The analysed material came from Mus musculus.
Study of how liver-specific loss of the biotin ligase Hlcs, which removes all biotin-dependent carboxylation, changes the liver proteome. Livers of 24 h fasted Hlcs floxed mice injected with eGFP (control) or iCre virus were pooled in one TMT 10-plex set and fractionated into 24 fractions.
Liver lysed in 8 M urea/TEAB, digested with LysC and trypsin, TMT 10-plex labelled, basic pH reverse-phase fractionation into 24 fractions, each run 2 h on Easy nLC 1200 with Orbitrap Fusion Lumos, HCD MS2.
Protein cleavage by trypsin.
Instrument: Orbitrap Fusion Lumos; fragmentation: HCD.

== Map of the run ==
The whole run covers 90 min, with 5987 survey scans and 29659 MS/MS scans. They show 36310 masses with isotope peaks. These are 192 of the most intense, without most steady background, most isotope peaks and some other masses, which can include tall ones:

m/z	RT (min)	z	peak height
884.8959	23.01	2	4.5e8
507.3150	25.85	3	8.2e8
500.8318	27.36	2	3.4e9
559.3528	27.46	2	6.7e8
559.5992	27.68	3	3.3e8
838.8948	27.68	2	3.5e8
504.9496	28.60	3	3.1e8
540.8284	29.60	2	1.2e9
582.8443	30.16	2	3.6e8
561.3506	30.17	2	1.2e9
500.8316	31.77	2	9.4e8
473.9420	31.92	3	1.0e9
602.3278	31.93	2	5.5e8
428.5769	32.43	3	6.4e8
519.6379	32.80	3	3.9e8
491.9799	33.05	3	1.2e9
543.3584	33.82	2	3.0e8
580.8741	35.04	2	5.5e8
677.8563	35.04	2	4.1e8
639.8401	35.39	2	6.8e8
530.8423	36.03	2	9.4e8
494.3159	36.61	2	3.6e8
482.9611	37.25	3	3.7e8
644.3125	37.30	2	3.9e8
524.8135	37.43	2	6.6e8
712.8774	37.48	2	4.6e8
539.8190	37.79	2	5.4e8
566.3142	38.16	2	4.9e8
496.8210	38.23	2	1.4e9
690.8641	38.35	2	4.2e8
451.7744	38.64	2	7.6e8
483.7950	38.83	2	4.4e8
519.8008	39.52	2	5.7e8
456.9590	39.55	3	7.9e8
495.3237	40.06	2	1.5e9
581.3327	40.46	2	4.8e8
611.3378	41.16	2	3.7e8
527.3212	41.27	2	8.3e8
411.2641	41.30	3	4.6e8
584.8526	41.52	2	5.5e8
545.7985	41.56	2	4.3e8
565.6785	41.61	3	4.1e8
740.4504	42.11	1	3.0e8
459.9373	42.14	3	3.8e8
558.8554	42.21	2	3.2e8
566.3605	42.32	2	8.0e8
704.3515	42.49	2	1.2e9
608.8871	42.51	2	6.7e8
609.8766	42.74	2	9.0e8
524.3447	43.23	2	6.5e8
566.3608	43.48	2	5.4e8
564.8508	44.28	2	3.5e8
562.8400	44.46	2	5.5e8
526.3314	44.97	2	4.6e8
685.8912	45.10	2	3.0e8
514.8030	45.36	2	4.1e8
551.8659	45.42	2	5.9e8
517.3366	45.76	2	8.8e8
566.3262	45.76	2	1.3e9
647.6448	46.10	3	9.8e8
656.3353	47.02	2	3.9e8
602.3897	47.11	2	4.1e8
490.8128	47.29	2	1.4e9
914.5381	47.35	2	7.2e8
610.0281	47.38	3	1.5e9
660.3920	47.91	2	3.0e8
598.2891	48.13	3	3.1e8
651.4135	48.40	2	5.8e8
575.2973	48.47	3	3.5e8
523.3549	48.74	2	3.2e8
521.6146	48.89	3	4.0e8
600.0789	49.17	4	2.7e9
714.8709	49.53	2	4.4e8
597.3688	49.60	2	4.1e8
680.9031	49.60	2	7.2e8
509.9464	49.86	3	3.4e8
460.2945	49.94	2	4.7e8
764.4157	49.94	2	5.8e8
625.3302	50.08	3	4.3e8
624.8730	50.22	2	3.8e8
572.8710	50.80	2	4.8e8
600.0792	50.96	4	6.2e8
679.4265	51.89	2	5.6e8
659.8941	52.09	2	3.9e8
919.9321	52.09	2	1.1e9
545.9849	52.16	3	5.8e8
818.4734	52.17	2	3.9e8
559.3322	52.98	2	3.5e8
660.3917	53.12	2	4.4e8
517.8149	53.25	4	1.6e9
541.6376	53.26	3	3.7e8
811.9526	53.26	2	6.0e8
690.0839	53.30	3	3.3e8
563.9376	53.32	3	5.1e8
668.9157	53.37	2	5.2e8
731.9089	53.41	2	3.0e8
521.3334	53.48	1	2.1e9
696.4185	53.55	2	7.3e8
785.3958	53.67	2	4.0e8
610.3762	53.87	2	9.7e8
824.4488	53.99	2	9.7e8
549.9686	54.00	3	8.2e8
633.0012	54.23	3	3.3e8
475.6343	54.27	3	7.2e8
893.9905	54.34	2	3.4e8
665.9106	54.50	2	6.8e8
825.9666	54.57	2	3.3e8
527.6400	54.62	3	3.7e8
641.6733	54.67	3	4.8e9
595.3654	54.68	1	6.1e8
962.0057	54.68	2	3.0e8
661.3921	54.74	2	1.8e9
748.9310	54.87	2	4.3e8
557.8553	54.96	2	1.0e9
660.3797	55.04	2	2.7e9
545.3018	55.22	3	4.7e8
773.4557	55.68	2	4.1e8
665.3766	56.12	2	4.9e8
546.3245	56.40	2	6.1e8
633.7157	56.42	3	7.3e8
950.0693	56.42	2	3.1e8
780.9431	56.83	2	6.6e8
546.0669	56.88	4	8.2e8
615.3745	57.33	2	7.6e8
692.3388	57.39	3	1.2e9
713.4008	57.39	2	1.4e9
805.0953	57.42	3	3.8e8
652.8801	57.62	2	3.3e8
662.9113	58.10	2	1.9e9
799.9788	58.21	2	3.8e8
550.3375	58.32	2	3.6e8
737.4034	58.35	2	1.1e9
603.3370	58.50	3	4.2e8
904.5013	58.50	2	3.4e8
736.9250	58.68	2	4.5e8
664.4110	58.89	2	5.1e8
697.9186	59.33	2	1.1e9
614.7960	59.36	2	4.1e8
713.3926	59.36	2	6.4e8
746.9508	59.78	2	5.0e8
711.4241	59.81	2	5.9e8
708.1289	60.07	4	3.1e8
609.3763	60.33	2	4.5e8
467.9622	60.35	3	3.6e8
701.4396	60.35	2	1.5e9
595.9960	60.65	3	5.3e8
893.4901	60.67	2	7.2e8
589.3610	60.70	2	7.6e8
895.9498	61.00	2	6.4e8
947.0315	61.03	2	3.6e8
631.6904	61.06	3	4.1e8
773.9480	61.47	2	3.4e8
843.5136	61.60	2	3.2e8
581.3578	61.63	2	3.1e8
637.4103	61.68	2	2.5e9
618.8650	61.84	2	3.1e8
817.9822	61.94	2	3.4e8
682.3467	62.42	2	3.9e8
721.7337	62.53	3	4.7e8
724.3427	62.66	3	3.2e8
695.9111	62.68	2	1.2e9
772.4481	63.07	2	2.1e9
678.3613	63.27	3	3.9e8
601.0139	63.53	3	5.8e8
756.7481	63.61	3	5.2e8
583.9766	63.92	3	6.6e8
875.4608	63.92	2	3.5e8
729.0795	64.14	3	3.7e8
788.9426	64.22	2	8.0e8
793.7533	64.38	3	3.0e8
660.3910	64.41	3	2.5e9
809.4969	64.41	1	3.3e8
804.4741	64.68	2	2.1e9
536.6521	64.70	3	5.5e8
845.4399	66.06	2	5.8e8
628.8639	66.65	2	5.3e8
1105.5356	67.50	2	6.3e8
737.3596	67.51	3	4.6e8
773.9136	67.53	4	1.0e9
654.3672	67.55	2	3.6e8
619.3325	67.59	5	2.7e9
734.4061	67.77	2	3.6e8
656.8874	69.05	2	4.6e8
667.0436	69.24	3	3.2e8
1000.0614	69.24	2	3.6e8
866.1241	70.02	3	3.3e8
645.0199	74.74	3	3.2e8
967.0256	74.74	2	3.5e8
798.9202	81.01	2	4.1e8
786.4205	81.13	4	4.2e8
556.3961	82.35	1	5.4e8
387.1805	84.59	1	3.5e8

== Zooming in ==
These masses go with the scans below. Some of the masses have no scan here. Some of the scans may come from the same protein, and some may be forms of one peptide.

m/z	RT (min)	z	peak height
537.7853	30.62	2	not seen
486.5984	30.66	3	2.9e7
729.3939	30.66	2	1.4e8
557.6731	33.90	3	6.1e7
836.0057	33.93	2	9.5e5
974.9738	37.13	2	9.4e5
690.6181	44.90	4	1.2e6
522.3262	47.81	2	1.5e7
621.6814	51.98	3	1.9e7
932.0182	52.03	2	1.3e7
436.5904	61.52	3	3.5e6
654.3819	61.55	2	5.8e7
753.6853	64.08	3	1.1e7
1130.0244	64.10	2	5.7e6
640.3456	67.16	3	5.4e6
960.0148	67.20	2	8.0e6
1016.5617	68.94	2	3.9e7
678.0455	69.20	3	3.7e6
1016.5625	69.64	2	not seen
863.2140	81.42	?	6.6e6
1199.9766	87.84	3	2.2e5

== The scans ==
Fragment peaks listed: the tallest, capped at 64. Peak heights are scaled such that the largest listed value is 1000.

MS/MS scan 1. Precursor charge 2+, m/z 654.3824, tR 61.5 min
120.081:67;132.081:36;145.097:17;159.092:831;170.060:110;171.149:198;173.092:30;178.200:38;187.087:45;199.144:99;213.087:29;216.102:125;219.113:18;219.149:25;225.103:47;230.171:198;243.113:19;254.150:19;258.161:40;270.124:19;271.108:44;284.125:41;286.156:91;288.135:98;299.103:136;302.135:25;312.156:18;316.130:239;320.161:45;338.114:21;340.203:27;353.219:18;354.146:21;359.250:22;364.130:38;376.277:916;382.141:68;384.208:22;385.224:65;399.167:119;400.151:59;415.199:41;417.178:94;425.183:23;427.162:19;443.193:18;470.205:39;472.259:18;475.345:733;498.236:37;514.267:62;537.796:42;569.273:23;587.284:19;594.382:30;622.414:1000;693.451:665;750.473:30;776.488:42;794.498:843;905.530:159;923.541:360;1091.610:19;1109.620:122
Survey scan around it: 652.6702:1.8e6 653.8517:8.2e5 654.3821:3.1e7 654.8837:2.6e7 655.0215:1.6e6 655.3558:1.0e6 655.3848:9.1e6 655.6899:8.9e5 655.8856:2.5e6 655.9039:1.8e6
What it could be:
* VVWETAFVK[TMT6plex]: high, 99%
Protein: Arylacetamide deacetylase (Aadac, Q99PG0)
Annotated peaks:
120.081:67 "F immonium";132.081:36 "none";145.097:17 "int(TA-28)";159.092:831 "W immonium";170.060:110 "none";171.149:198 "a(2)";173.092:30 "int(TA)";178.200:38 "none";187.087:45 "none";199.144:99 "b(2)";213.087:29 "none";216.102:125 "none";219.113:18 "int(AF)";219.149:25 "none";225.103:47 "none";230.171:198 "intact tag";243.113:19 "none";254.150:19 "none";258.161:40 "int(VW-28)";270.124:19 "none";271.108:44 "none";284.125:41 "int(ETA-18)";286.156:91 "int(VW)";288.135:98 "int(WE-28)";299.103:136 "none";302.135:25 "int(ETA)";312.156:18 "none";316.130:239 "int(WE)";320.161:45 "int(TAF)";338.114:21 "none";340.203:27 "none";353.219:18 "none";354.146:21 "none";359.250:22 "y(1)-17";364.130:38 "none";376.277:916 "y(1)";382.141:68 "none";384.208:22 "none";385.224:65 "b(3)";399.167:119 "int(WET-18)";400.151:59 "none";415.199:41 "int(VWE)";417.178:94 "int(WET)";425.183:23 "none";427.162:19 "none";443.193:18 "none";470.205:39 "none";472.259:18 "none";475.345:733 "y(2)";498.236:37 "none";514.267:62 "b(4)";537.796:42 "none";569.273:23 "none";587.284:19 "none";594.382:30 "none";622.414:1000 "y(3)";693.451:665 "y(4)";750.473:30 "none";776.488:42 "y(5)-18";794.498:843 "y(5)";905.530:159 "y(6)-18";923.541:360 "y(6)";1091.610:19 "y(7)-18";1109.620:122 "y(7)"

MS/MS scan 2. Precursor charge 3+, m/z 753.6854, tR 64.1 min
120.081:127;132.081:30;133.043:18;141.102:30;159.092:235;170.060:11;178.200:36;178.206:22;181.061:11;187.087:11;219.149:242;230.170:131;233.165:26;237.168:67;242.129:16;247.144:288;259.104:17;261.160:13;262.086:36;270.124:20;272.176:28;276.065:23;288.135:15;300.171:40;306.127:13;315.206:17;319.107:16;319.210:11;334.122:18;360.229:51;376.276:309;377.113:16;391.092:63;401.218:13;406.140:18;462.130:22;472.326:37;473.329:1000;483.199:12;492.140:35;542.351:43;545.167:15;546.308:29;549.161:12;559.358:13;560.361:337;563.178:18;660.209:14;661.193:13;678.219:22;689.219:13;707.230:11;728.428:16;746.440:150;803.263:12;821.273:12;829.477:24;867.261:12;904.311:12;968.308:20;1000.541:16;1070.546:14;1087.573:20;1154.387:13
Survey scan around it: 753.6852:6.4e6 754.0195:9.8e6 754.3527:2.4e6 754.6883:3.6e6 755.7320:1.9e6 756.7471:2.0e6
What it could be:
* VFIWTC[Carbamidomethyl]DDASGNM[Oxidation]WSPK[TMT6plex]: fairly high, 90%
Protein: Protein SEC13 homolog (Sec13, Q9D1M0)
Annotated peaks:
120.081:127 "F immonium";132.081:30 "none";133.043:18 "C(cam) immonium";141.102:30 "none";159.092:235 "W immonium";170.060:11 "none";178.200:36 "none";178.206:22 "none";181.061:11 "none";187.087:11 "none";219.149:242 "a(2)";230.170:131 "intact tag";233.165:26 "int(FI-28)";237.168:67 "y(2)(2+)";242.129:16 "none";247.144:288 "b(2)";259.104:17 "int(SGN)";261.160:13 "int(FI)";262.086:36 "int(TC[Carbamidomethyl])";270.124:20 "int(WT-18)";272.176:28 "int(IW-28)";276.065:23 "int(C[Carbamidomethyl]D)";288.135:15 "int(WT)";300.171:40 "int(IW)";306.127:13 "int(M[Oxidation]W-28)";315.206:17 "none";319.107:16 "int(GNM[Oxidation])";319.210:11 "none";334.122:18 "int(M[Oxidation]W)";360.229:51 "b(3)";376.276:309 "y(1)";377.113:16 "int(TC[Carbamidomethyl]D)";391.092:63 "int(C[Carbamidomethyl]DD)";401.218:13 "int(IWT)";406.140:18 "int(SGNM[Oxidation])";462.130:22 "int(C[Carbamidomethyl]DDA)";472.326:37 "none";473.329:1000 "y(2)";483.199:12 "none";492.140:35 "int(TC[Carbamidomethyl]DD)";542.351:43 "y(3)-18";545.167:15 "none";546.308:29 "b(4)";549.161:12 "none";559.358:13 "none";560.361:337 "y(3)";563.178:18 "none";660.209:14 "none";661.193:13 "none";678.219:22 "none";689.219:13 "none";707.230:11 "none";728.428:16 "y(4)-18";746.440:150 "y(4)";803.263:12 "none";821.273:12 "none";829.477:24 "y(5)-64";867.261:12 "none";904.311:12 "none";968.308:20 "none";1000.541:16 "y(7)-64";1070.546:14 "none";1087.573:20 "y(8)-64";1154.387:13 "none"

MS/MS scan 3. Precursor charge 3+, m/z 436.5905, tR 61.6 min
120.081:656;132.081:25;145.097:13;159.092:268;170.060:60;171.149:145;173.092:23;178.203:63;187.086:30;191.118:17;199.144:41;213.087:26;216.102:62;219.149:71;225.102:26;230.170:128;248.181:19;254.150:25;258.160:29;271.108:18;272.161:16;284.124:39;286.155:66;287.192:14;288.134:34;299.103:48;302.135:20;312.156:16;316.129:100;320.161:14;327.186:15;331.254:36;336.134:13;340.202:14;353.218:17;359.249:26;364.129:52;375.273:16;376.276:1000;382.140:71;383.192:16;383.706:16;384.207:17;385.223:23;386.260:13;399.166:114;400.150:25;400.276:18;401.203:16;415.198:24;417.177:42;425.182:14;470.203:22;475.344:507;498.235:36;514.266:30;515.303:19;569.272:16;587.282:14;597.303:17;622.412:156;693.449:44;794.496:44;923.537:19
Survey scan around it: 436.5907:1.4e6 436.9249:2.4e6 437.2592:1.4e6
Same neutral mass as scan 1, in a different charge state and at about the same time. Shared peaks include that scan's b(3), b(4), y(1), y(2), y(3), y(4), y(5) and y(6).
What it could be:
* VVWETAFVK[TMT6plex]: high, 99%
Protein: Arylacetamide deacetylase (Aadac, Q99PG0)
Annotated peaks:
120.081:656 "F immonium";132.081:25 "none";145.097:13 "int(TA-28)";159.092:268 "W immonium";170.060:60 "none";171.149:145 "a(2)";173.092:23 "int(TA)";178.203:63 "none";187.086:30 "none";191.118:17 "none";199.144:41 "b(2)";213.087:26 "none";216.102:62 "none";219.149:71 "none";225.102:26 "none";230.170:128 "intact tag";248.181:19 "none";254.150:25 "none";258.160:29 "int(VW-28)";271.108:18 "none";272.161:16 "none";284.124:39 "int(ETA-18)";286.155:66 "int(VW)";287.192:14 "none";288.134:34 "int(WE-28)";299.103:48 "none";302.135:20 "int(ETA)";312.156:16 "none";316.129:100 "int(WE)";320.161:14 "int(TAF)";327.186:15 "none";331.254:36 "none";336.134:13 "none";340.202:14 "none";353.218:17 "none";359.249:26 "y(1)-17";364.129:52 "none";375.273:16 "none";376.276:1000 "y(1)";382.140:71 "none";383.192:16 "none";383.706:16 "none";384.207:17 "none";385.223:23 "b(3)";386.260:13 "none";399.166:114 "int(WET-18)";400.150:25 "none";400.276:18 "none";401.203:16 "none";415.198:24 "int(VWE)";417.177:42 "int(WET)";425.182:14 "none";470.203:22 "none";475.344:507 "y(2)";498.235:36 "none";514.266:30 "b(4)";515.303:19 "none";569.272:16 "none";587.282:14 "none";597.303:17 "b(5)-18";622.412:156 "y(3)";693.449:44 "y(4)";794.496:44 "y(5)";923.537:19 "y(6)"

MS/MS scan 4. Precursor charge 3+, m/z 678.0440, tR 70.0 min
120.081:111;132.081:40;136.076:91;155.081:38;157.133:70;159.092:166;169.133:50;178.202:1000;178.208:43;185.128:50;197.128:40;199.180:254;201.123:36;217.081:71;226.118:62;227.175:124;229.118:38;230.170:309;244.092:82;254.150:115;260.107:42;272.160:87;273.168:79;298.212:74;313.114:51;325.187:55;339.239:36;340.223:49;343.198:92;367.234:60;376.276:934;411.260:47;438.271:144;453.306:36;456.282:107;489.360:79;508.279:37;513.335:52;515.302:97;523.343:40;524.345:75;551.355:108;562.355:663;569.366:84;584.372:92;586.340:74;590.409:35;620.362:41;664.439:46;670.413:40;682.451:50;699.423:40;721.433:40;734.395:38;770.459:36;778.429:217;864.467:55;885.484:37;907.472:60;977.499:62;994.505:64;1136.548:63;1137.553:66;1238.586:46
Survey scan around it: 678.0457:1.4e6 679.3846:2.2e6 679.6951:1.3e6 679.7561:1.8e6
What it could be:
* ILGTLALIDQSETDWK[TMT6plex]: fairly high, 85%
* ILGTALLIDQSETDWK[TMT6plex]: very low, 10%
Protein: Inorganic pyrophosphatase 2, mitochondrial (Ppa2, Q91VM9)
Annotated peaks, assuming the first:
120.081:111 "none";132.081:40 "none";136.076:91 "none";155.081:38 "none";157.133:70 "int(LA-28)";159.092:166 "W immonium";169.133:50 "none";178.202:1000 "none";178.208:43 "none";185.128:50 "int(LA)";197.128:40 "none";199.180:254 "a(2)";201.123:36 "int(ID-28)";217.081:71 "int(SE)";226.118:62 "none";227.175:124 "b(2)";229.118:38 "int(ID)";230.170:309 "intact tag";244.092:82 "int(DQ)";254.150:115 "int(LGT-18)";260.107:42 "none";272.160:87 "int(LGT)";273.168:79 "y(2)-17(2+)";298.212:74 "int(LAL)";313.114:51 "none";325.187:55 "none";339.239:36 "none";340.223:49 "none";343.198:92 "int(GTLA)";367.234:60 "b(4)-18";376.276:934 "y(1)";411.260:47 "none";438.271:144 "none";453.306:36 "none";456.282:107 "none";489.360:79 "none";508.279:37 "none";513.335:52 "none";515.302:97 "none";523.343:40 "none";524.345:75 "none";551.355:108 "b(6)-18";562.355:663 "y(2)";569.366:84 "b(6)";584.372:92 "none";586.340:74 "none";590.409:35 "none";620.362:41 "none";664.439:46 "b(7)-18";670.413:40 "none";682.451:50 "b(7)";699.423:40 "none";721.433:40 "none";734.395:38 "none";770.459:36 "none";778.429:217 "y(4)";864.467:55 "none";885.484:37 "none";907.472:60 "y(5)";977.499:62 "none";994.505:64 "y(6)";1136.548:63 "none";1137.553:66 "none";1238.586:46 "none"

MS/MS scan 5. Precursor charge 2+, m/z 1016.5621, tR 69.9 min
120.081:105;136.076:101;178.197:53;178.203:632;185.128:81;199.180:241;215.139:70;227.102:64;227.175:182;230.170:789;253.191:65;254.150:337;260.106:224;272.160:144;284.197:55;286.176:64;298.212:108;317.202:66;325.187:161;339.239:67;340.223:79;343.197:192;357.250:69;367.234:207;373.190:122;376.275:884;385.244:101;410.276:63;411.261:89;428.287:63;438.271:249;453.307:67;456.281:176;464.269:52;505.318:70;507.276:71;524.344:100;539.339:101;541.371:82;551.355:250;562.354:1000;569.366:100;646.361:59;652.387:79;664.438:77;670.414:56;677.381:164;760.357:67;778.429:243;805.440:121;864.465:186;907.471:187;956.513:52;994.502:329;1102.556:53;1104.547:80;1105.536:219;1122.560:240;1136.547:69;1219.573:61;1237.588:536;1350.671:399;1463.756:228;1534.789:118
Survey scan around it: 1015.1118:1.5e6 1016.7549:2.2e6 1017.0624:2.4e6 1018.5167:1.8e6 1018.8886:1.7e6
The same neutral mass as scan 4, at another charge and at about the same time. The peaks in common include scan 4's b(2), b(6), y(1), y(2), y(4), y(5) and y(6).
What it could be:
* ILGTLALIDQSETDWK[TMT6plex]: high, 99%
Protein: Inorganic pyrophosphatase 2, mitochondrial (Ppa2, Q91VM9)
Annotated peaks:
120.081:105 "none";136.076:101 "none";178.197:53 "none";178.203:632 "none";185.128:81 "int(LA)";199.180:241 "a(2)";215.139:70 "int(TL)";227.102:64 "none";227.175:182 "b(2)";230.170:789 "intact tag";253.191:65 "none";254.150:337 "int(LGT-18)";260.106:224 "none";272.160:144 "int(LGT)";284.197:55 "b(3)";286.176:64 "int(TLA)";298.212:108 "int(LAL)";317.202:66 "none";325.187:161 "none";339.239:67 "none";340.223:79 "none";343.197:192 "int(GTLA)";357.250:69 "a(4)";367.234:207 "b(4)-18";373.190:122 "none";376.275:884 "y(1)";385.244:101 "b(4)";410.276:63 "none";411.261:89 "none";428.287:63 "none";438.271:249 "none";453.307:67 "none";456.281:176 "none";464.269:52 "none";505.318:70 "none";507.276:71 "none";524.344:100 "none";539.339:101 "none";541.371:82 "a(6)";551.355:250 "b(6)-18";562.354:1000 "y(2)";569.366:100 "b(6)";646.361:59 "none";652.387:79 "none";664.438:77 "b(7)-18";670.414:56 "none";677.381:164 "y(3)";760.357:67 "none";778.429:243 "y(4)";805.440:121 "none";864.465:186 "none";907.471:187 "y(5)";956.513:52 "none";994.502:329 "y(6)";1102.556:53 "none";1104.547:80 "y(7)-18";1105.536:219 "y(7)-17";1122.560:240 "y(7)";1136.547:69 "none";1219.573:61 "y(8)-18";1237.588:536 "y(8)";1350.671:399 "y(9)";1463.756:228 "y(10)";1534.789:118 "y(11)"

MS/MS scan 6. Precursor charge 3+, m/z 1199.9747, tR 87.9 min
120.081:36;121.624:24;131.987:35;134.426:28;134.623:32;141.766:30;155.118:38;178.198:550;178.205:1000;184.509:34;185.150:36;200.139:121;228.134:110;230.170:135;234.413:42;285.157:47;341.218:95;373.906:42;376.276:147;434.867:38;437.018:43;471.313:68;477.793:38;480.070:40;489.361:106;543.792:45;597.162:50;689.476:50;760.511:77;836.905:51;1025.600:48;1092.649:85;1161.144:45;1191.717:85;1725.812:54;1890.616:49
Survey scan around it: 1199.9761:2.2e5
What it could be: unassigned

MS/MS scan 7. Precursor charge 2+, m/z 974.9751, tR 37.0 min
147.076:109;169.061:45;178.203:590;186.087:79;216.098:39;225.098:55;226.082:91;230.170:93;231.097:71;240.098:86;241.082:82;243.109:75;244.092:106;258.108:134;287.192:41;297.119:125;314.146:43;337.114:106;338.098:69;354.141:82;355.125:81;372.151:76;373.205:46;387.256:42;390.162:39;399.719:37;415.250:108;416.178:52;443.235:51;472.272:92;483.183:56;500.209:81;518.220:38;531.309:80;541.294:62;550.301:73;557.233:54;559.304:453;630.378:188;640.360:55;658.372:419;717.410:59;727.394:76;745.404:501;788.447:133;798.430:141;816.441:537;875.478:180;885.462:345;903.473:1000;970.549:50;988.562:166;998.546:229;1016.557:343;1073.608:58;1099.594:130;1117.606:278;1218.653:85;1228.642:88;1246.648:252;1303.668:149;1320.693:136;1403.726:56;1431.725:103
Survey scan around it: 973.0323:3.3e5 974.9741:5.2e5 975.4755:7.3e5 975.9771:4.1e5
What it could be:
* [TMT6plex]-GQGSVSASITEGQQNEQ: high, 99%
Protein: Protein SEC13 homolog (Sec13, Q9D1M0)
Annotated peaks:
147.076:109 "y(1)";169.061:45 "none";178.203:590 "none";186.087:79 "int(QG)";216.098:39 "int(NE-28)";225.098:55 "none";226.082:91 "int(NE-18)";230.170:93 "intact tag";231.097:71 "int(TE)";240.098:86 "none";241.082:82 "none";243.109:75 "int(QN)";244.092:106 "int(NE)";258.108:134 "y(2)-18";287.192:41 "b(1)";297.119:125 "none";314.146:43 "int(GQQ)";337.114:106 "none";338.098:69 "none";354.141:82 "none";355.125:81 "none";372.151:76 "y(3)-18";373.205:46 "int(ASIT)";387.256:42 "a(2)";390.162:39 "y(3)";399.719:37 "none";415.250:108 "b(2)";416.178:52 "int(TEGQ)";443.235:51 "none";472.272:92 "b(3)";483.183:56 "none";500.209:81 "y(4)-18";518.220:38 "y(4)";531.309:80 "a(4)";541.294:62 "b(4)-18";550.301:73 "none";557.233:54 "none";559.304:453 "b(4)";630.378:188 "a(5)";640.360:55 "b(5)-18";658.372:419 "b(5)";717.410:59 "a(6)";727.394:76 "b(6)-18";745.404:501 "b(6)";788.447:133 "a(7)";798.430:141 "b(7)-18";816.441:537 "b(7)";875.478:180 "a(8)";885.462:345 "b(8)-18";903.473:1000 "b(8)";970.549:50 "none";988.562:166 "a(9)";998.546:229 "b(9)-18";1016.557:343 "b(9)";1073.608:58 "none";1099.594:130 "b(10)-18";1117.606:278 "b(10)";1218.653:85 "a(11)";1228.642:88 "b(11)-18";1246.648:252 "b(11)";1303.668:149 "b(12)";1320.693:136 "none";1403.726:56 "a(13)";1431.725:103 "b(13)"

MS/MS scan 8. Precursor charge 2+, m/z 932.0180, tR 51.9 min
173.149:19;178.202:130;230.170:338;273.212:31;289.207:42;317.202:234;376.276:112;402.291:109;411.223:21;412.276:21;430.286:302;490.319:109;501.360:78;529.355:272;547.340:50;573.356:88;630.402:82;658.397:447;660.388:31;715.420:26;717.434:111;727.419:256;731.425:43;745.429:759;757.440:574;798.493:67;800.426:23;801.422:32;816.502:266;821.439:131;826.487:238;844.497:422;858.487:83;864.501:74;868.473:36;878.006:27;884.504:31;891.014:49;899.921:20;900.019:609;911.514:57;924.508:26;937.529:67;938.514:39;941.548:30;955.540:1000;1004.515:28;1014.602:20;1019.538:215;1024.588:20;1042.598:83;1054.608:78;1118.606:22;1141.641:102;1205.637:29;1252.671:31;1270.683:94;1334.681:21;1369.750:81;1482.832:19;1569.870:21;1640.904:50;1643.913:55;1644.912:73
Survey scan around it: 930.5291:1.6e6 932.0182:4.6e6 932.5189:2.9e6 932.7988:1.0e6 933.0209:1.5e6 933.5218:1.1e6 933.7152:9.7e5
What it could be:
* [TMT6plex]-SLVESVPTPSM[Oxidation]NK[TMT6plex]: high, 99%
Protein: Inorganic pyrophosphatase 2, mitochondrial (Ppa2, Q91VM9)
Annotated peaks:
173.149:19 "none";178.202:130 "none";230.170:338 "intact tag";273.212:31 "none";289.207:42 "a(1)";317.202:234 "b(1)";376.276:112 "y(1)";402.291:109 "a(2)";411.223:21 "none";412.276:21 "b(2)-18";430.286:302 "b(2)";490.319:109 "y(2)";501.360:78 "a(3)";529.355:272 "b(3)";547.340:50 "none";573.356:88 "y(3)-64";630.402:82 "a(4)";658.397:447 "b(4)";660.388:31 "y(4)-64";715.420:26 "none";717.434:111 "a(5)";727.419:256 "b(5)-18";731.425:43 "none";745.429:759 "b(5)";757.440:574 "y(5)-64";798.493:67 "none";800.426:23 "none";801.422:32 "none";816.502:266 "a(6)";821.439:131 "y(5)";826.487:238 "b(6)-18";844.497:422 "b(6)";858.487:83 "y(6)-64";864.501:74 "none";868.473:36 "none";878.006:27 "none";884.504:31 "none";891.014:49 "none";899.921:20 "none";900.019:609 "p-64(2+)";911.514:57 "none";924.508:26 "none";937.529:67 "none";938.514:39 "none";941.548:30 "b(7)";955.540:1000 "y(7)-64";1004.515:28 "none";1014.602:20 "a(8)";1019.538:215 "y(7)";1024.588:20 "b(8)-18";1042.598:83 "b(8)";1054.608:78 "y(8)-64";1118.606:22 "y(8)";1141.641:102 "y(9)-64";1205.637:29 "y(9)";1252.671:31 "none";1270.683:94 "y(10)-64";1334.681:21 "y(10)";1369.750:81 "y(11)-64";1482.832:19 "y(12)-64";1569.870:21 "none";1640.904:50 "none";1643.913:55 "none";1644.912:73 "none"

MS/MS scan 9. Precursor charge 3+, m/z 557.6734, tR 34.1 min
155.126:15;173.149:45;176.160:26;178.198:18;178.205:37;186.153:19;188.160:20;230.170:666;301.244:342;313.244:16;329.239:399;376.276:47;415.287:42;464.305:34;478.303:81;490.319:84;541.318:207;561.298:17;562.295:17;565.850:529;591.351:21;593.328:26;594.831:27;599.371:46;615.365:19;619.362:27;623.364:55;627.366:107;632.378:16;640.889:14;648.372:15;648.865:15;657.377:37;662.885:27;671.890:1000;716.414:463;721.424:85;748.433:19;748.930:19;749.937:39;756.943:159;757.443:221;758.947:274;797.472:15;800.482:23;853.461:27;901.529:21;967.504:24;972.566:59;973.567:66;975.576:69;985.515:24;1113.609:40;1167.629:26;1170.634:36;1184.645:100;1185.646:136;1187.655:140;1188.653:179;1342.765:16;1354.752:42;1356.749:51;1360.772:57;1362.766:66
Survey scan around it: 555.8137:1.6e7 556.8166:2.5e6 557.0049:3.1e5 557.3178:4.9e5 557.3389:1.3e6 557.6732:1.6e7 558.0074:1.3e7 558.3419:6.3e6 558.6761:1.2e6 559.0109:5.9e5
What it could be:
* [TMT6plex]-VPDGK[TMT6plex]PENK[TMT6plex]: high, 99%
Protein: Inorganic pyrophosphatase 2, mitochondrial (Ppa2, Q91VM9)
Annotated peaks:
155.126:15 "none";173.149:45 "none";176.160:26 "none";178.198:18 "none";178.205:37 "none";186.153:19 "none";188.160:20 "none";230.170:666 "intact tag";301.244:342 "a(1)";313.244:16 "none";329.239:399 "b(1)";376.276:47 "y(1)";415.287:42 "int(GK[TMT6plex])";464.305:34 "none";478.303:81 "b(5)(2+)";490.319:84 "y(2)";541.318:207 "b(3)";561.298:17 "none";562.295:17 "none";565.850:529 "y(6)(2+)";591.351:21 "b(7)(2+)";593.328:26 "none";594.831:27 "none";599.371:46 "none";615.365:19 "none";619.362:27 "y(3)";623.364:55 "y(7)(2+)";627.366:107 "int(PDGK[TMT6plex])";632.378:16 "none";640.889:14 "none";648.372:15 "b(8)(2+)";648.865:15 "none";657.377:37 "none";662.885:27 "y(8)-18(2+)";671.890:1000 "y(8)(2+)";716.414:463 "y(4)";721.424:85 "none";748.433:19 "none";748.930:19 "none";749.937:39 "none";756.943:159 "none";757.443:221 "none";758.947:274 "none";797.472:15 "none";800.482:23 "none";853.461:27 "int(PDGK[TMT6plex]PE)";901.529:21 "none";967.504:24 "none";972.566:59 "none";973.567:66 "none";975.576:69 "none";985.515:24 "none";1113.609:40 "none";1167.629:26 "none";1170.634:36 "none";1184.645:100 "none";1185.646:136 "none";1187.655:140 "none";1188.653:179 "none";1342.765:16 "y(8)";1354.752:42 "none";1356.749:51 "none";1360.772:57 "none";1362.766:66 "none"

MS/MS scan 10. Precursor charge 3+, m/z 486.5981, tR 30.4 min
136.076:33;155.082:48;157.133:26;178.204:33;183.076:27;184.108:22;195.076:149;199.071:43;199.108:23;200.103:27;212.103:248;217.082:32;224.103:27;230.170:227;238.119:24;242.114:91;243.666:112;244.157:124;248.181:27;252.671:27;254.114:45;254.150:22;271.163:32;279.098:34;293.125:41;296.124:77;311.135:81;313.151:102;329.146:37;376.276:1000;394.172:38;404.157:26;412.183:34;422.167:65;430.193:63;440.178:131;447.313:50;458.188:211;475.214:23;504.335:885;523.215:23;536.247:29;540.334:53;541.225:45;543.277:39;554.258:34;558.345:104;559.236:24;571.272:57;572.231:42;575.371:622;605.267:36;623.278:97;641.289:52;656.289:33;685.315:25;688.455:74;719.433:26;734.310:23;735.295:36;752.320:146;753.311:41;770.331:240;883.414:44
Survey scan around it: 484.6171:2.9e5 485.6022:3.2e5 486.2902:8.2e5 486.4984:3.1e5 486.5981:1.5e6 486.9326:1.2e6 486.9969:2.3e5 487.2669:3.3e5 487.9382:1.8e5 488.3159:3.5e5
What it could be:
* NPTPGSSELAQK[TMT6plex]: high, 99%
Protein: Arylacetamide deacetylase (Aadac, Q99PG0)
Annotated peaks:
136.076:33 "none";155.082:48 "int(PG)";157.133:26 "none";178.204:33 "none";183.076:27 "none";184.108:22 "a(2)";195.076:149 "b(2)-17";199.071:43 "int(SE-18)";199.108:23 "int(PT)";200.103:27 "int(AQ)";212.103:248 "b(2)";217.082:32 "int(SE)";224.103:27 "int(PGS-18)";230.170:227 "intact tag";238.119:24 "none";242.114:91 "int(PGS)";243.666:112 "none";244.157:124 "y(2)-17(2+)";248.181:27 "none";252.671:27 "y(2)(2+)";254.114:45 "none";254.150:22 "none";271.163:32 "none";279.098:34 "none";293.125:41 "none";296.124:77 "b(3)-17";311.135:81 "none";313.151:102 "b(3)";329.146:37 "int(PGSS)";376.276:1000 "y(1)";394.172:38 "none";404.157:26 "none";412.183:34 "none";422.167:65 "none";430.193:63 "none";440.178:131 "none";447.313:50 "none";458.188:211 "int(PGSSE)";475.214:23 "none";504.335:885 "y(2)";523.215:23 "none";536.247:29 "b(6)-18";540.334:53 "none";541.225:45 "none";543.277:39 "none";554.258:34 "b(6)";558.345:104 "y(3)-17";559.236:24 "none";571.272:57 "int(PGSSEL)";572.231:42 "none";575.371:622 "y(3)";605.267:36 "none";623.278:97 "b(7)-18";641.289:52 "b(7)";656.289:33 "none";685.315:25 "none";688.455:74 "y(4)";719.433:26 "none";734.310:23 "none";735.295:36 "none";752.320:146 "b(8)-18";753.311:41 "b(8)-17";770.331:240 "b(8)";883.414:44 "b(9)"

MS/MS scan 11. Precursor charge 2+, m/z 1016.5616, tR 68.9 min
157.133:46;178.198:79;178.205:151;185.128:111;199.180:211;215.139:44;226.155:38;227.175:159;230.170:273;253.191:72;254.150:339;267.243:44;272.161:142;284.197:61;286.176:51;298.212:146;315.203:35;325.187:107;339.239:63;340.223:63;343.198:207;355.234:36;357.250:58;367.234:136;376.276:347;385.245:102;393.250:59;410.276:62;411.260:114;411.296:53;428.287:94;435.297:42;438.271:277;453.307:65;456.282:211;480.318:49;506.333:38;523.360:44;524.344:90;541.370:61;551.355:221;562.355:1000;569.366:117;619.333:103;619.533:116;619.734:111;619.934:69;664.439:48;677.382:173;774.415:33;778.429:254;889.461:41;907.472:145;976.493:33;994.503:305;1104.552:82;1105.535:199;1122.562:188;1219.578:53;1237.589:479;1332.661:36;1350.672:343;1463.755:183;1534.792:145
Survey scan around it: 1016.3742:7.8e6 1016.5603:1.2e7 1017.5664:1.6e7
The same precursor as scan 5. Recurring here: scan 5's y(4), y(5), y(6), y(7), y(8), y(9), y(10) and y(11).
What it could be:
* ILGTLALIDQSETDWK[TMT6plex]: high, 99%
Protein: Inorganic pyrophosphatase 2, mitochondrial (Ppa2, Q91VM9)
Annotated peaks:
157.133:46 "int(LA-28)";178.198:79 "none";178.205:151 "none";185.128:111 "int(LA)";199.180:211 "a(2)";215.139:44 "int(TL)";226.155:38 "none";227.175:159 "b(2)";230.170:273 "intact tag";253.191:72 "none";254.150:339 "int(LGT-18)";267.243:44 "none";272.161:142 "int(LGT)";284.197:61 "b(3)";286.176:51 "int(TLA)";298.212:146 "int(LAL)";315.203:35 "none";325.187:107 "none";339.239:63 "none";340.223:63 "none";343.198:207 "int(GTLA)";355.234:36 "none";357.250:58 "a(4)";367.234:136 "b(4)-18";376.276:347 "y(1)";385.245:102 "b(4)";393.250:59 "none";410.276:62 "none";411.260:114 "none";411.296:53 "int(LALI)";428.287:94 "none";435.297:42 "none";438.271:277 "none";453.307:65 "none";456.282:211 "none";480.318:49 "b(5)-18";506.333:38 "none";523.360:44 "none";524.344:90 "none";541.370:61 "a(6)";551.355:221 "b(6)-18";562.355:1000 "y(2)";569.366:117 "b(6)";619.333:103 "none";619.533:116 "none";619.734:111 "none";619.934:69 "none";664.439:48 "b(7)-18";677.382:173 "y(3)";774.415:33 "none";778.429:254 "y(4)";889.461:41 "y(5)-18";907.472:145 "y(5)";976.493:33 "y(6)-18";994.503:305 "y(6)";1104.552:82 "y(7)-18";1105.535:199 "y(7)-17";1122.562:188 "y(7)";1219.578:53 "y(8)-18";1237.589:479 "y(8)";1332.661:36 "y(9)-18";1350.672:343 "y(9)";1463.755:183 "y(10)";1534.792:145 "y(11)"

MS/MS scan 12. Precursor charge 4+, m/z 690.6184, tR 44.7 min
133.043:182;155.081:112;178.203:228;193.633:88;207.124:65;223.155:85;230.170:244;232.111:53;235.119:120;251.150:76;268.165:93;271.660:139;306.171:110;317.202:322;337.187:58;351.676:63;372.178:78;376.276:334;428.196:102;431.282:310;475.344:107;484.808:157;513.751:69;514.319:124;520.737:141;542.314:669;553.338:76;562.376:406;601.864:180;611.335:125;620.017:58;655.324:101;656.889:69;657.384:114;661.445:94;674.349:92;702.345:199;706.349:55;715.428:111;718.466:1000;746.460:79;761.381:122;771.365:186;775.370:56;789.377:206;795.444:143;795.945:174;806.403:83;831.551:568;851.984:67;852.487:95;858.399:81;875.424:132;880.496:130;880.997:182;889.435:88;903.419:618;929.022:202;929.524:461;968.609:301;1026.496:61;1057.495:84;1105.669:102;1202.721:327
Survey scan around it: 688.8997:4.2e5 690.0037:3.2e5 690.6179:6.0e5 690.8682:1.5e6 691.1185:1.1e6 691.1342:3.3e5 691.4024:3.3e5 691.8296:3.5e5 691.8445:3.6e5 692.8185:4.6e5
What it could be:
* [TMT6plex]-SPQC[Carbamidomethyl]SNPGLC[Carbamidomethyl]VQPHHIGVSVK[TMT6plex]: high, 99%
Protein: Nuclear factor 1 A-type (Nfia, Q02780)
Annotated peaks:
133.043:182 "C(cam) immonium";155.081:112 "int(PG)";178.203:228 "none";193.633:88 "none";207.124:65 "int(PH-28)";223.155:85 "int(HI-28)";230.170:244 "intact tag";232.111:53 "none";235.119:120 "int(PH)";251.150:76 "int(HI)";268.165:93 "int(PGL)";271.660:139 "none";306.171:110 "none";317.202:322 "b(1)";337.187:58 "none";351.676:63 "none";372.178:78 "int(PHH)";376.276:334 "y(1)";428.196:102 "int(PGLC[Carbamidomethyl])";431.282:310 "none";475.344:107 "y(2)";484.808:157 "y(7)(2+)";513.751:69 "none";514.319:124 "a(3)";520.737:141 "none";542.314:669 "b(3)";553.338:76 "y(8)(2+)";562.376:406 "y(3)";601.864:180 "y(9)(2+)";611.335:125 "none";620.017:58 "none";655.324:101 "int(PGLC[Carbamidomethyl]VQ)";656.889:69 "y(10)-18(2+)";657.384:114 "y(10)-17(2+)";661.445:94 "y(4)";674.349:92 "a(4)";702.345:199 "b(4)";706.349:55 "none";715.428:111 "y(11)(2+)";718.466:1000 "y(5)";746.460:79 "none";761.381:122 "a(5)";771.365:186 "b(5)-18";775.370:56 "none";789.377:206 "b(5)";795.444:143 "y(12)(2+)";795.945:174 "y(12)(2+) 13C";806.403:83 "none";831.551:568 "y(6)";851.984:67 "y(13)(2+)";852.487:95 "y(13)(2+) 13C";858.399:81 "none";875.424:132 "a(6)";880.496:130 "y(14)(2+)";880.997:182 "y(14)(2+) 13C";889.435:88 "none";903.419:618 "b(6)";929.022:202 "y(15)(2+)";929.524:461 "none";968.609:301 "y(7)";1026.496:61 "none";1057.495:84 "b(8)";1105.669:102 "y(8)";1202.721:327 "y(9)"

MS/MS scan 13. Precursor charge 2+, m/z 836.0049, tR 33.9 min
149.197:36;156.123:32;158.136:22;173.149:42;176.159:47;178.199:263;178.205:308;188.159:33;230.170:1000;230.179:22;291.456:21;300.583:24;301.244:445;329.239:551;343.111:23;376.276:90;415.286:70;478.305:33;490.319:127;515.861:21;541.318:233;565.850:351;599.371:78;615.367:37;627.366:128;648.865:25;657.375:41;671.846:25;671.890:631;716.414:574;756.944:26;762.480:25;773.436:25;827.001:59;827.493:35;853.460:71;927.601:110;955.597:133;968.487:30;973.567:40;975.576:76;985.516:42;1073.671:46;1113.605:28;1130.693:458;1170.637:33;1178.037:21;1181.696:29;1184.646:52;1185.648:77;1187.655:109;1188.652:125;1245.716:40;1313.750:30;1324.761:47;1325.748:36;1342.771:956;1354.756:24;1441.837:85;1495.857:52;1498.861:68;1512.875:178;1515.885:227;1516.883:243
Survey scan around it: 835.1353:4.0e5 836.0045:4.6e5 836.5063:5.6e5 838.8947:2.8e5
The same neutral mass as scan 9, at another charge and at about the same time. Shared peaks include scan 9's b(3), b(5)(2+), y(1), y(2), y(4), y(6)(2+), y(8) and y(8)(2+).
What it could be:
* [TMT6plex]-VPDGK[TMT6plex]PENK[TMT6plex]: high, 99%
Protein: Inorganic pyrophosphatase 2, mitochondrial (Ppa2, Q91VM9)
Annotated peaks:
149.197:36 "none";156.123:32 "none";158.136:22 "none";173.149:42 "none";176.159:47 "none";178.199:263 "none";178.205:308 "none";188.159:33 "none";230.170:1000 "intact tag";230.179:22 "none";291.456:21 "none";300.583:24 "none";301.244:445 "a(1)";329.239:551 "b(1)";343.111:23 "none";376.276:90 "y(1)";415.286:70 "int(GK[TMT6plex])";478.305:33 "b(5)(2+)";490.319:127 "y(2)";515.861:21 "none";541.318:233 "b(3)";565.850:351 "y(6)(2+)";599.371:78 "none";615.367:37 "none";627.366:128 "int(PDGK[TMT6plex])";648.865:25 "none";657.375:41 "none";671.846:25 "none";671.890:631 "y(8)(2+)";716.414:574 "y(4)";756.944:26 "none";762.480:25 "none";773.436:25 "none";827.001:59 "p-18(2+)";827.493:35 "p-17(2+)";853.460:71 "int(PDGK[TMT6plex]PE)";927.601:110 "a(5)";955.597:133 "b(5)";968.487:30 "none";973.567:40 "none";975.576:76 "none";985.516:42 "none";1073.671:46 "y(5)";1113.605:28 "none";1130.693:458 "y(6)";1170.637:33 "none";1178.037:21 "none";1181.696:29 "b(7)";1184.646:52 "none";1185.648:77 "none";1187.655:109 "none";1188.652:125 "none";1245.716:40 "y(7)";1313.750:30 "none";1324.761:47 "y(8)-18";1325.748:36 "y(8)-17";1342.771:956 "y(8)";1354.756:24 "none";1441.837:85 "none";1495.857:52 "none";1498.861:68 "none";1512.875:178 "none";1515.885:227 "none";1516.883:243 "none"

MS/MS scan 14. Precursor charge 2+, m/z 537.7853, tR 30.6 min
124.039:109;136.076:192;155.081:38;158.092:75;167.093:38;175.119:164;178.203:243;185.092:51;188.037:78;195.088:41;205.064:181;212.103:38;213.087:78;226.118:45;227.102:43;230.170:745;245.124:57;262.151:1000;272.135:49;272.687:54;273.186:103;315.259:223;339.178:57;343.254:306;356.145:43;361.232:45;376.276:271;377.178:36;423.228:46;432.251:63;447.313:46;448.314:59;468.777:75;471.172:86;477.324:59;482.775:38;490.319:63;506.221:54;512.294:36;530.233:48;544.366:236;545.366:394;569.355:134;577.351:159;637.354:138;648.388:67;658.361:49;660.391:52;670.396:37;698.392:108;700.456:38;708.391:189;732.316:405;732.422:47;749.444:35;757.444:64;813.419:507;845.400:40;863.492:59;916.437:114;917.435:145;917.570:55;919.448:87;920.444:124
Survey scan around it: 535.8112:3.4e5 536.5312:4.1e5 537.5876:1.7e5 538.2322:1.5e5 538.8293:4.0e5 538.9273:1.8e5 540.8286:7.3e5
What it could be:
* [TMT6plex]-LPEEDSR: high, 98%
Protein: DNA helicase B (Helb, Q6NVF4) (or a close relative)
Annotated peaks:
124.039:109 "none";136.076:192 "none";155.081:38 "none";158.092:75 "y(1)-17";167.093:38 "none";175.119:164 "y(1)";178.203:243 "none";185.092:51 "none";188.037:78 "none";195.088:41 "none";205.064:181 "none";212.103:38 "none";213.087:78 "none";226.118:45 "none";227.102:43 "none";230.170:745 "intact tag";245.124:57 "y(2)-17";262.151:1000 "y(2)";272.135:49 "none";272.687:54 "none";273.186:103 "none";315.259:223 "a(1)";339.178:57 "none";343.254:306 "b(1)";356.145:43 "int(PEE)";361.232:45 "none";376.276:271 "none";377.178:36 "y(3)";423.228:46 "none";432.251:63 "none";447.313:46 "none";448.314:59 "none";468.777:75 "none";471.172:86 "int(PEED)";477.324:59 "none";482.775:38 "none";490.319:63 "none";506.221:54 "y(4)";512.294:36 "none";530.233:48 "none";544.366:236 "none";545.366:394 "none";569.355:134 "b(3)";577.351:159 "none";637.354:138 "none";648.388:67 "none";658.361:49 "none";660.391:52 "none";670.396:37 "a(4)";698.392:108 "b(4)";700.456:38 "none";708.391:189 "none";732.316:405 "y(6)";732.422:47 "none";749.444:35 "none";757.444:64 "none";813.419:507 "b(5)";845.400:40 "none";863.492:59 "none";916.437:114 "none";917.435:145 "none";917.570:55 "none";919.448:87 "none";920.444:124 "none"

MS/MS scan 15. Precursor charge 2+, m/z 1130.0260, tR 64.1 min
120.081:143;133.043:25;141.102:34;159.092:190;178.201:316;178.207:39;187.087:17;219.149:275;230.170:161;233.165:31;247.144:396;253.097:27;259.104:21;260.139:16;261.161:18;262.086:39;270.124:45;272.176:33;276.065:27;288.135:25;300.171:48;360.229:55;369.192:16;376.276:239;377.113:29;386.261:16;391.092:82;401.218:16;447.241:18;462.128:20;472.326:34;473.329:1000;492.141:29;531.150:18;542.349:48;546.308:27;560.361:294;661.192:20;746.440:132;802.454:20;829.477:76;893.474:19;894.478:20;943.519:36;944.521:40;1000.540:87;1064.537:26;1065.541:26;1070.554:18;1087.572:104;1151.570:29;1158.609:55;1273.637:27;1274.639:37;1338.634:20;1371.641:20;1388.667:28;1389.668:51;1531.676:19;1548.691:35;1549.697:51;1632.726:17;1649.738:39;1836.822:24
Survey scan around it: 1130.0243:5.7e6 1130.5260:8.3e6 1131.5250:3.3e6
Same neutral mass as scan 2, in a different charge state and at about the same time. Shared peaks include scan 2's b(2), b(3), b(4), y(1), y(2), y(3) and y(4).
What it could be:
* VFIWTC[Carbamidomethyl]DDASGNM[Oxidation]WSPK[TMT6plex]: high, 99%
Protein: Protein SEC13 homolog (Sec13, Q9D1M0)
Annotated peaks:
120.081:143 "F immonium";133.043:25 "C(cam) immonium";141.102:34 "none";159.092:190 "W immonium";178.201:316 "none";178.207:39 "none";187.087:17 "none";219.149:275 "a(2)";230.170:161 "intact tag";233.165:31 "int(FI-28)";247.144:396 "b(2)";253.097:27 "none";259.104:21 "int(SGN)";260.139:16 "int(WT-28)";261.161:18 "int(FI)";262.086:39 "int(TC[Carbamidomethyl])";270.124:45 "int(WT-18)";272.176:33 "int(IW-28)";276.065:27 "int(C[Carbamidomethyl]D)";288.135:25 "int(WT)";300.171:48 "int(IW)";360.229:55 "b(3)";369.192:16 "none";376.276:239 "y(1)";377.113:29 "int(TC[Carbamidomethyl]D)";386.261:16 "none";391.092:82 "int(C[Carbamidomethyl]DD)";401.218:16 "int(IWT)";447.241:18 "int(FIW)";462.128:20 "int(C[Carbamidomethyl]DDA)";472.326:34 "none";473.329:1000 "y(2)";492.141:29 "int(TC[Carbamidomethyl]DD)";531.150:18 "none";542.349:48 "y(3)-18";546.308:27 "b(4)";560.361:294 "y(3)";661.192:20 "none";746.440:132 "y(4)";802.454:20 "none";829.477:76 "y(5)-64";893.474:19 "y(5)";894.478:20 "y(5) 13C";943.519:36 "y(6)-64";944.521:40 "y(6)-64 13C";1000.540:87 "y(7)-64";1064.537:26 "y(7)";1065.541:26 "y(7) 13C";1070.554:18 "none";1087.572:104 "y(8)-64";1151.570:29 "y(8)";1158.609:55 "y(9)-64";1273.637:27 "y(10)-64";1274.639:37 "y(10)-64 13C";1338.634:20 "none";1371.641:20 "none";1388.667:28 "y(11)-64";1389.668:51 "none";1531.676:19 "none";1548.691:35 "y(12)-64";1549.697:51 "y(12)-64 13C";1632.726:17 "none";1649.738:39 "y(13)-64";1836.822:24 "none"

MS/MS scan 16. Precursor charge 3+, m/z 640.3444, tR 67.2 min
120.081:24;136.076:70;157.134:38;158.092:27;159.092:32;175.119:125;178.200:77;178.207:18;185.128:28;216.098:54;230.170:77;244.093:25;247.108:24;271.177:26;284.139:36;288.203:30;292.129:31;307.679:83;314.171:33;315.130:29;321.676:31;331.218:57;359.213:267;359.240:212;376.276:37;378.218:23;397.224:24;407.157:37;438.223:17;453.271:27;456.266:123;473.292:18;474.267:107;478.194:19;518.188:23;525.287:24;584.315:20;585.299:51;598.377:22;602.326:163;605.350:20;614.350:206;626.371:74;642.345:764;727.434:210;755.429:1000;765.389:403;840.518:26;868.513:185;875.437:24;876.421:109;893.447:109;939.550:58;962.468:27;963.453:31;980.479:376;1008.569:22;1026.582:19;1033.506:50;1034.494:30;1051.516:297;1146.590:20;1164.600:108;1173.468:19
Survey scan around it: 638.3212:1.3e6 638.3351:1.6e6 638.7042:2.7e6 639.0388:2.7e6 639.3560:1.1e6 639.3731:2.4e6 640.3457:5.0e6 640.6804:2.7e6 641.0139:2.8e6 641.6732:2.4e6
What it could be:
* [TMT6plex]-EPWLLASQYQDAIR: high, 99%
Protein: Neutral alpha-glucosidase AB (Ganab, Q8BHN3)
Annotated peaks:
120.081:24 "none";136.076:70 "Y immonium";157.134:38 "int(LA-28)";158.092:27 "y(1)-17";159.092:32 "W immonium";175.119:125 "y(1)";178.200:77 "none";178.207:18 "none";185.128:28 "int(LA)";216.098:54 "int(SQ)";230.170:77 "intact tag";244.093:25 "int(QD)";247.108:24 "none";271.177:26 "y(2)-17";284.139:36 "int(PW)";288.203:30 "y(2)";292.129:31 "int(QY)";307.679:83 "none";314.171:33 "none";315.130:29 "int(QDA)";321.676:31 "none";331.218:57 "a(1)";359.213:267 "b(1)";359.240:212 "y(3)";376.276:37 "none";378.218:23 "none";397.224:24 "int(PWL)";407.157:37 "int(YQD)";438.223:17 "y(7)-18(2+)";453.271:27 "none";456.266:123 "b(2)";473.292:18 "none";474.267:107 "y(4)";478.194:19 "int(YQDA)";518.188:23 "none";525.287:24 "none";584.315:20 "y(5)-18";585.299:51 "y(5)-17";598.377:22 "none";602.326:163 "y(5)";605.350:20 "none";614.350:206 "a(3)";626.371:74 "none";642.345:764 "b(3)";727.434:210 "a(4)";755.429:1000 "b(4)";765.389:403 "y(6)";840.518:26 "a(5)";868.513:185 "b(5)";875.437:24 "y(7)-18";876.421:109 "y(7)-17";893.447:109 "y(7)";939.550:58 "b(6)";962.468:27 "y(8)-18";963.453:31 "y(8)-17";980.479:376 "y(8)";1008.569:22 "b(7)-18";1026.582:19 "b(7)";1033.506:50 "y(9)-18";1034.494:30 "y(9)-17";1051.516:297 "y(9)";1146.590:20 "y(10)-18";1164.600:108 "y(10)";1173.468:19 "none"

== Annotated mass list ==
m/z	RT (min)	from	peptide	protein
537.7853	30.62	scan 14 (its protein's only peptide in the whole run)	[TMT6plex]-LPEEDSR	Helb (or a close relative) (rests on one peptide)
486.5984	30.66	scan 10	NPTPGSSELAQK[TMT6plex]	Aadac
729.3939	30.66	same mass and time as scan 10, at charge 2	NPTPGSSELAQK[TMT6plex]	Aadac
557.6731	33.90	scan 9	[TMT6plex]-VPDGK[TMT6plex]PENK[TMT6plex]	Ppa2
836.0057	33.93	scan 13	[TMT6plex]-VPDGK[TMT6plex]PENK[TMT6plex]	Ppa2
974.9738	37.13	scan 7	[TMT6plex]-GQGSVSASITEGQQNEQ	Sec13
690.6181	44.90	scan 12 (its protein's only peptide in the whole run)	[TMT6plex]-SPQC[Carbamidomethyl]SNPGLC[Carbamidomethyl]VQPHHIGVSVK[TMT6plex]	Nfia (rests on one peptide)
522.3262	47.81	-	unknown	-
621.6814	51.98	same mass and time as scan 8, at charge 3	[TMT6plex]-SLVESVPTPSM[Oxidation]NK[TMT6plex]	Ppa2
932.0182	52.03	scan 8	[TMT6plex]-SLVESVPTPSM[Oxidation]NK[TMT6plex]	Ppa2
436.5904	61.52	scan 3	VVWETAFVK[TMT6plex]	Aadac
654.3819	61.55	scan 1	VVWETAFVK[TMT6plex]	Aadac
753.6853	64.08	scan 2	VFIWTC[Carbamidomethyl]DDASGNM[Oxidation]WSPK[TMT6plex]	Sec13
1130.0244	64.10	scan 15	VFIWTC[Carbamidomethyl]DDASGNM[Oxidation]WSPK[TMT6plex]	Sec13
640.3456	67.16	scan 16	[TMT6plex]-EPWLLASQYQDAIR	Ganab
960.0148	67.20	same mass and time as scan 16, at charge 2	[TMT6plex]-EPWLLASQYQDAIR	Ganab
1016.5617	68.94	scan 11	ILGTLALIDQSETDWK[TMT6plex]	Ppa2
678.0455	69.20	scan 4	ILGTLALIDQSETDWK[TMT6plex]	Ppa2
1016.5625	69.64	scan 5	ILGTLALIDQSETDWK[TMT6plex]	Ppa2
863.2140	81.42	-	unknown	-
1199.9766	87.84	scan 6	unknown	-

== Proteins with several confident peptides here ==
- Scans 1, 3 and 10: 2 peptides of Arylacetamide deacetylase (Aadac, Q99PG0). These scans cover residues 32-40 and 298-309 of its 398 residues.
- Scans 2, 7 and 15: 2 peptides of Protein SEC13 homolog (Sec13, Q9D1M0). These scans cover residues 240-256 and 306-322 of its 322 residues.
- Scans 4, 5, 8, 9, 11 and 13: 3 peptides of Inorganic pyrophosphatase 2, mitochondrial (Ppa2, Q91VM9). These scans cover residues 183-198, 238-246 and 304-316 of its 330 residues.